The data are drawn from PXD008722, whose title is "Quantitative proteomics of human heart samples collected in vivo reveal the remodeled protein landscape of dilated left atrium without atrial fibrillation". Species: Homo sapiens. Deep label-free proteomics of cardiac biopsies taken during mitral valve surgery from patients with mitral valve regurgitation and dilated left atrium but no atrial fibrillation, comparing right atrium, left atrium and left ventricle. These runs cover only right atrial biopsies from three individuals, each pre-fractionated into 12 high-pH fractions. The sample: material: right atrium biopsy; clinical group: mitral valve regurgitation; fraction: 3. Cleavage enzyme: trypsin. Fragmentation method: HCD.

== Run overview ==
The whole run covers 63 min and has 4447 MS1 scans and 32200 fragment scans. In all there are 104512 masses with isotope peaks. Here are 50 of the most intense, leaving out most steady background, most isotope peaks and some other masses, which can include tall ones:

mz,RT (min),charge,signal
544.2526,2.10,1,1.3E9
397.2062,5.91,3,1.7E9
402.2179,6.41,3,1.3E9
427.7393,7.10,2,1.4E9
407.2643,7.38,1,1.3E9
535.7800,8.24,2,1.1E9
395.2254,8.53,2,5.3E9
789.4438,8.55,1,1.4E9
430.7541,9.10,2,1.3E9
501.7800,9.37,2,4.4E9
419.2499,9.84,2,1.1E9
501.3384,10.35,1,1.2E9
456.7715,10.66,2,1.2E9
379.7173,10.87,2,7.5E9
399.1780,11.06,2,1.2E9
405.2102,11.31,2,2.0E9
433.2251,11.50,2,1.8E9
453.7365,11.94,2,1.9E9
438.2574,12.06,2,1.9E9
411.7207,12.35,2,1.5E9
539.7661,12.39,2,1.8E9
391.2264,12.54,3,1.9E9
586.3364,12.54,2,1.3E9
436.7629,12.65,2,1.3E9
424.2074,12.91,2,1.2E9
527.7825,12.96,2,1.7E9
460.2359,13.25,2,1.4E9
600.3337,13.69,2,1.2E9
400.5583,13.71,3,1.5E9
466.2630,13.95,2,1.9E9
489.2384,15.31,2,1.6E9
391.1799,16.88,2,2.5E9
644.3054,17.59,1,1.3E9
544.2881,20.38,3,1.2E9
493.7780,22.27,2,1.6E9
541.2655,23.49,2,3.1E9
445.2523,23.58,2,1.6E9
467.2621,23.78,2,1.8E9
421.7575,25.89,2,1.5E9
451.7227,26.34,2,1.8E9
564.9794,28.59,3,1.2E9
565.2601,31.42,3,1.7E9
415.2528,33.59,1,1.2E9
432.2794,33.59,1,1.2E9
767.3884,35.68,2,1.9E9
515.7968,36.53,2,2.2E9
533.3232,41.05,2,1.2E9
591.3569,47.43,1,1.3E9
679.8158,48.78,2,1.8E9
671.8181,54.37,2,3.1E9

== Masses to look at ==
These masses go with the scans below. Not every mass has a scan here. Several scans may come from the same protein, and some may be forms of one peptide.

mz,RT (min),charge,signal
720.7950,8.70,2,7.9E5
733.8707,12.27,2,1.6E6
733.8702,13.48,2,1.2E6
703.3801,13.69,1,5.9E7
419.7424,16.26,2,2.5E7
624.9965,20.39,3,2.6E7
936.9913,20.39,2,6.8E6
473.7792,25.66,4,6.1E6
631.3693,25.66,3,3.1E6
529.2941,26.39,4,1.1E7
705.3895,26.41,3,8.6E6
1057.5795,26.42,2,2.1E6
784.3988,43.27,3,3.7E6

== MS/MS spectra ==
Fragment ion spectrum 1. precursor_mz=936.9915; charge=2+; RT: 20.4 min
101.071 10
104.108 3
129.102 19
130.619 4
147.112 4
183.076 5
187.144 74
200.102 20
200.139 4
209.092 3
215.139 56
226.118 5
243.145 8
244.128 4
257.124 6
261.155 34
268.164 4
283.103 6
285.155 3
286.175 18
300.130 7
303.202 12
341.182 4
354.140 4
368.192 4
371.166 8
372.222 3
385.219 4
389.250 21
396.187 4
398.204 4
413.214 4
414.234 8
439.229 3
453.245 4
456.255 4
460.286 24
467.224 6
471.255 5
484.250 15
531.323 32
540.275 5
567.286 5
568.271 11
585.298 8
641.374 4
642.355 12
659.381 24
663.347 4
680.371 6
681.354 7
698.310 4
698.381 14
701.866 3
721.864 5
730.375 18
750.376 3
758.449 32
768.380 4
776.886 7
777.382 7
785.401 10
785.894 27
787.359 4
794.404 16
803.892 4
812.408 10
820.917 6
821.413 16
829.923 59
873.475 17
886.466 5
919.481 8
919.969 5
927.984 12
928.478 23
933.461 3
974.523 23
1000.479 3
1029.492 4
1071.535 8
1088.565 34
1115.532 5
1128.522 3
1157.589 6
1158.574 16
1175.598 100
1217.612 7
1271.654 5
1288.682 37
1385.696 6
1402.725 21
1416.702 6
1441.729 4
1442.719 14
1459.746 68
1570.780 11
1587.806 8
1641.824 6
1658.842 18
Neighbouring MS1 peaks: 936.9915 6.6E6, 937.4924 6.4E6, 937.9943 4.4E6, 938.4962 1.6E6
Leading candidate: TIAQGNLSNTDVQAAKNK
Reliability: 0.99
Protein: Cytochrome b-c1 complex subunit 2, mitochondrial (UQCRC2, P22695)
Annotation: y11+ = 1175.598; a2+ = 187.144; y14+ = 1459.746; y16++ = 829.923; b2+ = 215.139; y12+ = 1288.682; y2+ = 261.155; y10+ = 1088.565; y5+ = 531.323; y7+ = 758.449; y15-NH3++ = 785.894; y4+ = 460.286; y6+ = 659.381; y9+ = 974.523; parent-NH3++ = 928.478; y3+ = 389.250; y13+ = 1402.725; int AQ = 200.102; y1-H2O+ = 129.102; y16+ = 1658.842; b3+ = 286.175; y14++ = 730.375; y8+ = 873.475; y16-NH3++ = 821.413; y15++ = 794.404; y11-NH3+ = 1158.574; y14-NH3+ = 1442.719; b7+ = 698.381; parent-H2O++ = 927.984; y6-NH3+ = 642.355; y15-NH3+ = 1570.780; b6-NH3+ = 568.271; immonium Q = 101.071; y15+ = 1587.806; int AQGN = 371.166; y2-H2O+ = 243.145; b4+ = 414.234; b6+ = 585.298; y10-NH3+ = 1071.535; b7-NH3+ = 681.354; int QGN = 300.130; y16-H2O++ = 820.917; y13-NH3+ = 1385.696; b7-H2O+ = 680.371; y16-NH3+ = 1641.824; int AQG = 257.124; y11-H2O+ = 1157.589; b6-H2O+ = 567.286; y14-NH3++ = 721.864; y12-NH3+ = 1271.654; b5+ = 471.255; b11+ = 1115.532; y17++ = 886.466; y14-H2O+ = 1441.729; b8-NH3+ = 768.380; y1+ = 147.112; b3-H2O+ = 268.164; int AK = 200.139; b5-H2O+ = 453.245; y2-NH3+ = 244.128; int AAKN = 385.219; int QGNL = 413.214; y3-NH3+ = 372.222; int GNL = 285.155; y13++ = 701.866

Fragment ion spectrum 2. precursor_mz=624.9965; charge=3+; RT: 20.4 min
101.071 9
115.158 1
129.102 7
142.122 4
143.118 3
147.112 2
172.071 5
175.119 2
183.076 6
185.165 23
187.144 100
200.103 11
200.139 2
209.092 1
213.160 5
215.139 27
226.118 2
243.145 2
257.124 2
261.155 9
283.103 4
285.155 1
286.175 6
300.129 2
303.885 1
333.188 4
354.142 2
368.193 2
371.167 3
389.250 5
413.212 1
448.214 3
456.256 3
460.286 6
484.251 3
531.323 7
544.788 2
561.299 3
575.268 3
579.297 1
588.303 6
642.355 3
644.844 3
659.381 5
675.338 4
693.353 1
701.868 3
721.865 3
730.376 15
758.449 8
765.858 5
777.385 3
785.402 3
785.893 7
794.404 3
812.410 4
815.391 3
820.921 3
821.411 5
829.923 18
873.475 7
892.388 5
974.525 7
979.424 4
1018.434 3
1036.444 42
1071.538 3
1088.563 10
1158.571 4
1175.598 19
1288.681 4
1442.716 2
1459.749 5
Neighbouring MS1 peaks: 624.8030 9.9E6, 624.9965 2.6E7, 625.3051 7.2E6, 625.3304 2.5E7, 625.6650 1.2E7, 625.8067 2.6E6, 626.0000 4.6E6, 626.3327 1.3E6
Same neutral mass as scan 1, at another charge and at about the same time. Shared peaks include that scan's y10+, y11+, y12+, y13++, y14+, y14++, y15++ and y16++.
Leading candidate: TIAQGNLSNTDVQAAKNK
Reliability: 0.99
Protein: Cytochrome b-c1 complex subunit 2, mitochondrial (UQCRC2, P22695)
Annotation: a2+ = 187.144; b2+ = 215.139; y11+ = 1175.598; y16++ = 829.923; y14++ = 730.376; int AQ = 200.103; y10+ = 1088.563; immonium Q = 101.071; y2+ = 261.155; y7+ = 758.449; y9+ = 974.525; y8+ = 873.475; y1-H2O+ = 129.102; y5+ = 531.323; y15-NH3++ = 785.893; y11++ = 588.303; y4+ = 460.286; b3+ = 286.175; y6+ = 659.381; y3+ = 389.250; y14+ = 1459.749; int GN = 172.071; y16-NH3++ = 821.411; y12+ = 1288.681; y11-NH3+ = 1158.571; y14-NH3++ = 721.865; y6-NH3+ = 642.355; y12++ = 644.844; y16-H2O++ = 820.921; y13++ = 701.868; y15++ = 794.404; y10-NH3+ = 1071.538; int AQGN = 371.167; int AK = 200.139; y10++ = 544.788; int QGN = 300.129; y14-NH3+ = 1442.716; y1+ = 147.112; int AQG = 257.124; y2-H2O+ = 243.145; int GNL = 285.155; y13-NH3++ = 693.353; y11-H2O++ = 579.297; int QGNL = 413.212
Likely co-fragmented peptide: VIGSGC[Carbamidomethyl]NLDSAR, charge 2, m/z 624.80; its peaks: y1+ = 175.119; b2+ = 213.160; y3+ = 333.188; y4+ = 448.214; y5+ = 561.299; y6+ = 675.338; y8+ = 892.388; y9+ = 979.424; y10+ = 1036.444

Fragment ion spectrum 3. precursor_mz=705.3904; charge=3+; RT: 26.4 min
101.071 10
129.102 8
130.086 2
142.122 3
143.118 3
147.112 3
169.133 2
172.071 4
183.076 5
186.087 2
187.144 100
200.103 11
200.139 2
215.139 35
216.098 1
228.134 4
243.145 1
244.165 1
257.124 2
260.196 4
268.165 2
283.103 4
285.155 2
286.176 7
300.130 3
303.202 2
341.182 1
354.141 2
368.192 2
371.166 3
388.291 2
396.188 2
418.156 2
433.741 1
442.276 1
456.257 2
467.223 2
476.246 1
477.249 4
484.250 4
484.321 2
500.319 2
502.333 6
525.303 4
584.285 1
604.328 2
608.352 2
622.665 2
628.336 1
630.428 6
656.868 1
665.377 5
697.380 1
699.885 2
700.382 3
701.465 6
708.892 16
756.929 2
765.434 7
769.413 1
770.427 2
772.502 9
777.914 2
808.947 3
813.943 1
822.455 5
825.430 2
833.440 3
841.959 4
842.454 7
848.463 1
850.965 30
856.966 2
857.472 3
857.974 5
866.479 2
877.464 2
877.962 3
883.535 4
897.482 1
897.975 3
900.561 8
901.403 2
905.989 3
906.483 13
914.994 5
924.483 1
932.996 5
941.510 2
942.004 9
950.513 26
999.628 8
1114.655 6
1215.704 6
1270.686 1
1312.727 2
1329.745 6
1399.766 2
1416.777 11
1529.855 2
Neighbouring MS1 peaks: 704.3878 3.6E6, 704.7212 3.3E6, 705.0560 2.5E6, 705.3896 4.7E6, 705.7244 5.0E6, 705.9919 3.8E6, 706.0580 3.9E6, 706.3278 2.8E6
Relative to scan 1, the neutral mass is about 241.18 Da heavier. The peaks in common include scan 1's b2+, b3+ and y1+. Moved by the same mass: scan 1's y2+ to 502.333 (y4+ here), y3+ to 630.428 (y5+ here), y4+ to 701.465 (y6+ here), y5+ to 772.502 (y7+ here), y6+ to 900.561 (y8+ here).
Leading candidate: TIAQGNLSNTDVQAAKNKLK
Reliability: 0.99
Protein: Cytochrome b-c1 complex subunit 2, mitochondrial (UQCRC2, P22695)
Annotation: a2+ = 187.144; b2+ = 215.139; y16++ = 850.965; y18++ = 950.513; y13++ = 708.892; y17-NH3++ = 906.483; int AQ = 200.103; y13+ = 1416.777; immonium Q = 101.071; y7+ = 772.502; y18-NH3++ = 942.004; y8+ = 900.561; y9+ = 999.628; y1-H2O+ = 129.102; y16-NH3++ = 842.454; y14++ = 765.434; b3+ = 286.176; y11+ = 1215.704; y4+ = 502.333; y12+ = 1329.745; y10+ = 1114.655; y6+ = 701.465; y5+ = 630.428; y17++ = 914.994; y15++ = 822.455; y12++ = 665.377; int NL = 228.134; y8-NH3+ = 883.535; y2+ = 260.196; y16-H2O++ = 841.959; int GN = 172.071; y1+ = 147.112; y13-NH3++ = 700.382; y17-H2O++ = 905.989; int AQGN = 371.166; int QGN = 300.130; y3+ = 388.291; y18-H2O++ = 941.510; int AQG = 257.124; int AK = 200.139; y11++ = 608.352; y12-NH3+ = 1312.727; int SNTD = 418.156; int GNL = 285.155; int QG = 186.087; y14+ = 1529.855; y9++ = 500.319; y13-H2O++ = 699.885; y4-H2O+ = 484.321; b3-H2O+ = 268.165; y1-NH3+ = 130.086; int KN = 243.145; y15-NH3++ = 813.943; int AKNK = 442.276; y12-NH3++ = 656.868; int NT = 216.098

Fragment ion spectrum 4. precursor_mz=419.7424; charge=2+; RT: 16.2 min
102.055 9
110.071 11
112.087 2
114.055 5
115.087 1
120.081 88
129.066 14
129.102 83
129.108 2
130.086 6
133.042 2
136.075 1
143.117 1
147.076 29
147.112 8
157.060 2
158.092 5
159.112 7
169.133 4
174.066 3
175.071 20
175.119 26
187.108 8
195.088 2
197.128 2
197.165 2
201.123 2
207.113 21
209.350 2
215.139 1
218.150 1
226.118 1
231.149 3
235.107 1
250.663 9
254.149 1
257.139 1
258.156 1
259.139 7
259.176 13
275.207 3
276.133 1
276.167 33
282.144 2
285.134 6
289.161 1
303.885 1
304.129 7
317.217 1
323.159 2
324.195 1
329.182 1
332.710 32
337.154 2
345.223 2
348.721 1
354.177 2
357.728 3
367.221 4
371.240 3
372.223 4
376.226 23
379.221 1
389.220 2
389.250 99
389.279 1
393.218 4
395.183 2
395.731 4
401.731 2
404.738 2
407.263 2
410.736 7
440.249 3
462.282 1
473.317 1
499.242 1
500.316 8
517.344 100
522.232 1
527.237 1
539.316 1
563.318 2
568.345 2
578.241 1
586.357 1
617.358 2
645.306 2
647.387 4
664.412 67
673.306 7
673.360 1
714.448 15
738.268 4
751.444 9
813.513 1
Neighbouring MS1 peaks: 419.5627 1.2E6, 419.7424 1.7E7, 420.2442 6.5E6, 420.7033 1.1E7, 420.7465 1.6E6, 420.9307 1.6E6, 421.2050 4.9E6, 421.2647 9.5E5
Leading candidate: SSFKITR
Reliability: 0.99
Protein: Cytochrome b-c1 complex subunit 2, mitochondrial (UQCRC2, P22695)
Annotation: y4+ = 517.344; y3+ = 389.250; immonium F = 120.081; y5+ = 664.412; y2+ = 276.167; y5++ = 332.710; a2+ = 147.076; y1+ = 175.119; y6++ = 376.226; int SF-CO = 207.113; b2+ = 175.071; y4++ = 259.176; y4-NH3++ = 250.663; y6+ = 751.444; y4-NH3+ = 500.316; y2-NH3+ = 259.139; b3-H2O+ = 304.129; parent-H2O++ = 410.736; y1-NH3+ = 158.092; y5-NH3+ = 647.387; y3-NH3+ = 372.223; y6-H2O++ = 367.221; y3-H2O+ = 371.240; immonium R-NH3 = 112.087; b2-H2O+ = 157.060; int IT-H2O = 197.128; b5+ = 563.318; y5-NH3++ = 324.195; y2-H2O+ = 258.156; int SF = 235.107; int IT = 215.139

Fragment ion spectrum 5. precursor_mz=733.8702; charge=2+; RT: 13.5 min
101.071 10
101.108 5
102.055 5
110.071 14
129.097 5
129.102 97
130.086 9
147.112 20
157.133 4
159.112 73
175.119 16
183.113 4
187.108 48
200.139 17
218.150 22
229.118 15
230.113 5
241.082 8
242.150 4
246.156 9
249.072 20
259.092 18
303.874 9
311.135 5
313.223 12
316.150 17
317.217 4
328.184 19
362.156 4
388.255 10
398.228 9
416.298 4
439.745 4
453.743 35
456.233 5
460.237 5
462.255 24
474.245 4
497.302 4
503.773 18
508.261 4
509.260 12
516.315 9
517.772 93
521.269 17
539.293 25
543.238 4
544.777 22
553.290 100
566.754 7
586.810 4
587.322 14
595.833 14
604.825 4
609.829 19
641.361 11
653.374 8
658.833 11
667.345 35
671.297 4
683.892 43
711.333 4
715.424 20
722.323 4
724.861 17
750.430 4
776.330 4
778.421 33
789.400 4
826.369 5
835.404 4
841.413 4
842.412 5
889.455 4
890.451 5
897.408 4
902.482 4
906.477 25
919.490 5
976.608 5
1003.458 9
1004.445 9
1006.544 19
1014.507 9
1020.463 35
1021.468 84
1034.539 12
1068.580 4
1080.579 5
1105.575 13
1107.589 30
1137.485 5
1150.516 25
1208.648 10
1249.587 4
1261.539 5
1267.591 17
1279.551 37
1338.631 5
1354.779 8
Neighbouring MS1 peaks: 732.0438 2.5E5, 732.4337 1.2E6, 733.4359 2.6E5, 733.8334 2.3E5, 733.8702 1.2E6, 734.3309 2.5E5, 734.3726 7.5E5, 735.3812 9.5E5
Leading candidate: GSNTTSH[Oxidation]LHQAVAK
Reliability: 0.35
Alternatives: other, probability 0.65
Protein: Cytochrome b-c1 complex subunit 2, mitochondrial (UQCRC2, P22695), if the peptide is right
Annotation: y1-H2O+ = 129.102; y10+ = 1107.589; b11+ = 1150.516; y2+ = 218.150; y1+ = 147.112; y9+ = 1006.544; y9++ = 503.773; y2-H2O+ = 200.139; parent-H2O++ = 724.861; immonium H = 110.071; y11+ = 1208.648; immonium Q = 101.071; y4+ = 388.255; y5+ = 516.315; y1-NH3+ = 130.086; y6+ = 653.374; b11-H2O++ = 566.754; immonium K = 101.108; b12+ = 1249.587; y3+ = 317.217; y8-NH3+ = 902.482; y11++ = 604.825

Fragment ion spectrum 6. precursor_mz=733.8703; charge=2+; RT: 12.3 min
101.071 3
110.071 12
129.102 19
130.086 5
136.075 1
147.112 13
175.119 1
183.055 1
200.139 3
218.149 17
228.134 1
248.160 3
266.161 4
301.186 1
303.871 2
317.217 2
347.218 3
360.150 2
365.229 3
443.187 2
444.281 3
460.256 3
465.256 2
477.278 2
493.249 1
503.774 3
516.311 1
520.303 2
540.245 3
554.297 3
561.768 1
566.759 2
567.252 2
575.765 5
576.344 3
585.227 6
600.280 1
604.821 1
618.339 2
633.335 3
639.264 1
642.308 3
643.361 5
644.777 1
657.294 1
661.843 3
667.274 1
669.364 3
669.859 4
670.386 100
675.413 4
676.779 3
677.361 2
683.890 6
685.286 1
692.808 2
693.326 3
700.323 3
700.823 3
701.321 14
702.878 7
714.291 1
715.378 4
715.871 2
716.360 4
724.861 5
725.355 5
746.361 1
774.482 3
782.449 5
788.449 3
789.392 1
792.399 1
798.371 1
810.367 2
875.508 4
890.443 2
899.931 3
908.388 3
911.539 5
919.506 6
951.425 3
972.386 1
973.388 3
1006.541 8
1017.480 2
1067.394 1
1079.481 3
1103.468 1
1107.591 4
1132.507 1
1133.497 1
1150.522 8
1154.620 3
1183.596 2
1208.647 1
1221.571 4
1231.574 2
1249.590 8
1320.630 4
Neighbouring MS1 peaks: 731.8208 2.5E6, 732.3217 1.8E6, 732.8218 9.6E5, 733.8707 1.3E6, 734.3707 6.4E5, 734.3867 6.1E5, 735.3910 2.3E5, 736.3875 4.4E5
Leading candidate: GSNTTSHLH[Oxidation]QAVAK
Reliability: 0.90
Protein: Cytochrome b-c1 complex subunit 2, mitochondrial (UQCRC2, P22695)
Annotation: y1-H2O+ = 129.102; y2+ = 218.149; y1+ = 147.112; immonium H = 110.071; b11+ = 1150.522; b12+ = 1249.590; y9+ = 1006.541; y8+ = 919.506; y1-NH3+ = 130.086; parent-NH3++ = 725.355; y7+ = 782.449; parent-H2O++ = 724.861; b11++ = 575.765; y10+ = 1107.591; b13+ = 1320.630; y12++ = 661.843; b10++ = 540.245; y2-H2O+ = 200.139; immonium Q = 101.071; y10++ = 554.297; b10+ = 1079.481; y6+ = 669.364; y8++ = 460.256; b9+ = 951.425; y9++ = 503.774; b11-NH3++ = 567.252; b5-H2O+ = 443.187; b4+ = 360.150; b11-H2O++ = 566.759; b12-H2O+ = 1231.574; y3+ = 317.217; b8+ = 798.371; a7+ = 657.294; y11++ = 604.821; y5+ = 516.311; b7+ = 685.286; b7-H2O+ = 667.274; b11-NH3+ = 1133.497; b11-H2O+ = 1132.507

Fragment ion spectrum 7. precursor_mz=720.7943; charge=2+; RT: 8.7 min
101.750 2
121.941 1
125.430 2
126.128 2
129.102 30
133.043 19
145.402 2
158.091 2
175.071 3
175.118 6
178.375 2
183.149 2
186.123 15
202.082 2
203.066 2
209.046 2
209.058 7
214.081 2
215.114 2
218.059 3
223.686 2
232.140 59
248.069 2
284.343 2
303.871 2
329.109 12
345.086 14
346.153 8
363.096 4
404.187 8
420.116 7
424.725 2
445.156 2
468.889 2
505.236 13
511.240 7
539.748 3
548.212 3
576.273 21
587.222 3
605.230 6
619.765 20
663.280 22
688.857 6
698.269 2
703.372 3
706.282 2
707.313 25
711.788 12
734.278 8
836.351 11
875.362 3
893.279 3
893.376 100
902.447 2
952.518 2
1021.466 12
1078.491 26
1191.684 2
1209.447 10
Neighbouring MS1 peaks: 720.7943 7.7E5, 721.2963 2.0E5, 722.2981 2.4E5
Leading candidate: DSC[Carbamidomethyl]GKGEMATGN[Deamidated]GR
Reliability: 0.99
Protein: Prefoldin subunit 3 (VBP1, P61758)
Annotation: y9+ = 893.376; y2+ = 232.140; y11+ = 1078.491; y7+ = 707.313; y13++ = 663.280; y6+ = 576.273; y12++ = 619.765; immonium C(cam) = 133.043; int GK = 186.123; b3-H2O+ = 345.086; y5+ = 505.236; y10+ = 1021.466; parent-H2O++ = 711.788; y8+ = 836.351; b12+ = 1209.447; y4+ = 404.187; int C[Carbamidomethyl]GK = 346.153; b7+ = 734.278; y10++ = 511.240; b4+ = 420.116; b6+ = 605.230; y1+ = 175.118; b3+ = 363.096; y11++ = 539.748; a2+ = 175.071; b6-H2O+ = 587.222; b5+ = 548.212; int C[Carbamidomethyl]G = 218.059; y9-H2O+ = 875.362; b2+ = 203.066; int SC[Carbamidomethyl] = 248.069; y1-NH3+ = 158.091; a7+ = 706.282; y2-NH3+ = 215.114

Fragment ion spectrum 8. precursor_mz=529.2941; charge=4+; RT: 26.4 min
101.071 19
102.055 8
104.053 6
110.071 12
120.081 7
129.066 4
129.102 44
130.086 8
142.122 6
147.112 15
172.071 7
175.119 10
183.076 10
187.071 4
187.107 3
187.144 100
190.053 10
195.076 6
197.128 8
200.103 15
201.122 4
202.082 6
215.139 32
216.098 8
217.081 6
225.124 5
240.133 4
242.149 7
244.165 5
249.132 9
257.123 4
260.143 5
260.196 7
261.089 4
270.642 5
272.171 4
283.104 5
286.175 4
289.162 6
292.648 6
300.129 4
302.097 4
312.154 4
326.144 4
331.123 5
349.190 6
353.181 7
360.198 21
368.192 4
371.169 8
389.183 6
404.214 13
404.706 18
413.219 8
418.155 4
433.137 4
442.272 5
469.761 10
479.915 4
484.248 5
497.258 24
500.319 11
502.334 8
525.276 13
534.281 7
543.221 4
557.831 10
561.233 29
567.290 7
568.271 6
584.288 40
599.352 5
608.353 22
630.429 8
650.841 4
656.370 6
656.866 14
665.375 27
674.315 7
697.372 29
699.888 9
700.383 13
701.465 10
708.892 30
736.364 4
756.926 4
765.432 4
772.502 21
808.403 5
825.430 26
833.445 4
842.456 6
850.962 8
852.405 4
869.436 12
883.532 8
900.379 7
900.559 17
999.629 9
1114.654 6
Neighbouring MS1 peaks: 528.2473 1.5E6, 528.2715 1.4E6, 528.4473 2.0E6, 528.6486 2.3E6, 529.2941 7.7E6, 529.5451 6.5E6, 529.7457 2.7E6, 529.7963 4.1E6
The same neutral mass as scan 3, at another charge and at about the same time. The peaks in common include that scan's y9+, y9++, y10+, y11++, y12++, y13++, y14++ and y16++.
Leading candidate: TIAQGNLSNTDVQAAKNKLK
Reliability: 0.99
Protein: Cytochrome b-c1 complex subunit 2, mitochondrial (UQCRC2, P22695)
Annotation: a2+ = 187.144; y1-H2O+ = 129.102; b2+ = 215.139; y13++ = 708.892; y12++ = 665.375; y11++ = 608.353; y7+ = 772.502; immonium Q = 101.071; y8+ = 900.559; y1+ = 147.112; int AQ = 200.103; y12-NH3++ = 656.866; y13-NH3++ = 700.383; y9++ = 500.319; y6+ = 701.465; y10++ = 557.831; y13-H2O++ = 699.888; y9+ = 999.629; y8-NH3+ = 883.532; y4+ = 502.334; y16++ = 850.962; b2-H2O+ = 197.128; int NT = 216.098; y5+ = 630.429; y1-NH3+ = 130.086; int AQGN = 371.169; b6-H2O+ = 567.290; y2+ = 260.196; int GN = 172.071; y10+ = 1114.654; int SN = 202.082; y16-NH3++ = 842.456; b6-NH3+ = 568.271; y12-H2O++ = 656.370; int TD = 217.081; y11-H2O++ = 599.352; y8-NH3++ = 442.272; int NTD = 331.123; int AQG = 257.123; int QGN = 300.129; int SNTD = 418.155; b3+ = 286.175; y14++ = 765.432; y14-NH3++ = 756.926; int LS = 201.122

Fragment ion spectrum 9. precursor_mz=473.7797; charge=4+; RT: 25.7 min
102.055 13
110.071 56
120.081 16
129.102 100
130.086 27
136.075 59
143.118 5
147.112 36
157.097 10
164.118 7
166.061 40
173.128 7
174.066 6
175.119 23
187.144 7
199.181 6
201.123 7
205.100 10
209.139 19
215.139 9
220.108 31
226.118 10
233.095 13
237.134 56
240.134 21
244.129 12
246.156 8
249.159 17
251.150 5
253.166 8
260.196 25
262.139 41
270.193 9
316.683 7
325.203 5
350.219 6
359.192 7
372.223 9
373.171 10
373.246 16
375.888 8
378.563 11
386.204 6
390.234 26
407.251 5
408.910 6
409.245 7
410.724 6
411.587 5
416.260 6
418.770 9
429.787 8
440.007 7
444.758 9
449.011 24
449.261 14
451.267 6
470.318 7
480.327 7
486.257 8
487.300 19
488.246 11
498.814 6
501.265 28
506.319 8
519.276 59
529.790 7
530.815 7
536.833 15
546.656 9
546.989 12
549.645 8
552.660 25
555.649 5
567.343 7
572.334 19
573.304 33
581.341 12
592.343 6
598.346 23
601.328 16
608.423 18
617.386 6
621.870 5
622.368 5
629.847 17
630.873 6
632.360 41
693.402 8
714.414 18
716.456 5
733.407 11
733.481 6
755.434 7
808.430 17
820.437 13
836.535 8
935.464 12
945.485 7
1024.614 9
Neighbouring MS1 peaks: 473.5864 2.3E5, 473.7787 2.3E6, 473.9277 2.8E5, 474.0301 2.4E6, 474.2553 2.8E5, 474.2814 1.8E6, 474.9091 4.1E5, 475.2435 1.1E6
Leading candidate: VHLRPLKLDSTLEKDK
Reliability: 0.99
Protein: Mitochondrial inner membrane m-AAA protease component AFG3L2 (AFG3L2, Q9Y4W6)
Annotation: y1-H2O+ = 129.102; y4+ = 519.276; b2+ = 237.134; immonium H = 110.071; y5+ = 632.360; y2+ = 262.139; y1+ = 147.112; y4-H2O+ = 501.265; y1-NH3+ = 130.086; y3+ = 390.234; y14+++ = 552.660; y15++++ = 449.011; y15+++ = 598.346; a2+ = 209.139; b9++ = 536.833; y15++++ isotope = 449.261; immonium E = 102.055; y7+ = 820.437; y8+ = 935.464; y2-H2O+ = 244.129; y6+ = 733.407; int EKD = 373.171; y3-H2O+ = 372.223; b4+ = 506.319; int LEKD = 486.257; b8-H2O++ = 470.318; y5++ = 316.683; int LRPL = 480.327; b3+ = 350.219; b11++ = 630.873; y7++ = 410.724; b6+ = 716.456; b11-H2O++ isotope = 622.368; b11-H2O++ = 621.870; int HLR = 407.251

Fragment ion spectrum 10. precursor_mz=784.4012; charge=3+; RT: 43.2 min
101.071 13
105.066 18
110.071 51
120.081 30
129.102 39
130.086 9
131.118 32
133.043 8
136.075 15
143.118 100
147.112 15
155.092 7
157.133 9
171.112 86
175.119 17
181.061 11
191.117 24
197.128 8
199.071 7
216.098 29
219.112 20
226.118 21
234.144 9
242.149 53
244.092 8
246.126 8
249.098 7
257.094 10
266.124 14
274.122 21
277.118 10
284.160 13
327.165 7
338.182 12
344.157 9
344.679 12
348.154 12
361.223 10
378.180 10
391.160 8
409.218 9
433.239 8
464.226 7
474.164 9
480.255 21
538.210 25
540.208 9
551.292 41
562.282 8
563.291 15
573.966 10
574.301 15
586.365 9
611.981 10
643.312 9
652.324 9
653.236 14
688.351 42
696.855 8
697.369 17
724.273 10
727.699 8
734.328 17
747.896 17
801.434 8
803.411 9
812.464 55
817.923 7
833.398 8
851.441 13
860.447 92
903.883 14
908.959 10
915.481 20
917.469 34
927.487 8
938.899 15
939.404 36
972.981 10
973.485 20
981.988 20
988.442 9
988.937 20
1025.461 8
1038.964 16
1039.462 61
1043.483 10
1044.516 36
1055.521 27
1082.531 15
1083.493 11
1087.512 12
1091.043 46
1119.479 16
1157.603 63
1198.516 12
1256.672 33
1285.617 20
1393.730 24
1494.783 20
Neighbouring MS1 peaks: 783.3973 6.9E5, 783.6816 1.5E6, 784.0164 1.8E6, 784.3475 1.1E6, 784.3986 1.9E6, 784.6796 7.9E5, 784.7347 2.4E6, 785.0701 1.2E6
Leading candidate: AVAFQ[Deamidated]NPQTHVIENLHAAAYR
Reliability: 0.95
Protein: Cytochrome b-c1 complex subunit 2, mitochondrial (UQCRC2, P22695)
Annotation: a2+ = 143.118; y15++ = 860.447; b2+ = 171.112; y10+ = 1157.603; b3+ = 242.149; immonium H = 110.071; y19++ = 1091.043; y6+ = 688.351; y5+ = 551.292; y9+ = 1044.516; y16++ = 917.469; y11+ = 1256.672; immonium F = 120.081; int Q[Deamidated]N-CO = 216.098; y18++ = 1055.521; int AF-CO = 191.117; y12+ = 1393.730; y4+ = 480.255; int PQ = 226.118; y8+ = 915.481; int AF = 219.112; y17++ = 981.988; y17-NH3++ = 973.485; y13+ = 1494.783; y13++ = 747.896; y1+ = 175.119; y12++ = 697.369; int PQTHV = 563.291; immonium Y = 136.075; y19-NH3++ = 1082.531; y15-H2O++ = 851.441; immonium Q = 101.071; y6++ = 344.679; int AFQ[Deamidated] = 348.154; y2+ = 338.182; int FQ[Deamidated] = 277.118; y16-NH3++ = 908.959; y17-H2O++ = 972.981; y14-NH3++ = 803.411; y3+ = 409.218; y19+++ = 727.699; y7+ = 801.434; int Q[Deamidated]N = 244.092; int FQ[Deamidated]N = 391.160; int PQT = 327.165; int PQTH = 464.226

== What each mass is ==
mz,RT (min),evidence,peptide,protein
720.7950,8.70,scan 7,DSC[Carbamidomethyl]GKGEMATGN[Deamidated]GR,VBP1
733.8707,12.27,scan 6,GSNTTSHLH[Oxidation]QAVAK,UQCRC2
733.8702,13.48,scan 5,GSNTTSH[Oxidation]LHQAVAK (only a guess),"UQCRC2, if the peptide is right"
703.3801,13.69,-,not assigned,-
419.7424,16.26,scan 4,SSFKITR,UQCRC2
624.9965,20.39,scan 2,TIAQGNLSNTDVQAAKNK,UQCRC2
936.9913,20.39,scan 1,TIAQGNLSNTDVQAAKNK,UQCRC2
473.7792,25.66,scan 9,VHLRPLKLDSTLEKDK,AFG3L2
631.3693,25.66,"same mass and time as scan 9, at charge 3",VHLRPLKLDSTLEKDK,AFG3L2
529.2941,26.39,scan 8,TIAQGNLSNTDVQAAKNKLK,UQCRC2
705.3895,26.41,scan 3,TIAQGNLSNTDVQAAKNKLK,UQCRC2
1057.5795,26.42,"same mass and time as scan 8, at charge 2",TIAQGNLSNTDVQAAKNKLK,UQCRC2
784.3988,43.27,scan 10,AVAFQ[Deamidated]NPQTHVIENLHAAAYR,UQCRC2

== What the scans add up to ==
- Scans 1, 2, 3, 4, 6, 8 and 10: 5 peptides of Cytochrome b-c1 complex subunit 2, mitochondrial (UQCRC2, P22695). These scans cover residues 95-101, 163-183, 302-315 and 360-379 of its 453 residues. Scan 5 may belong here too.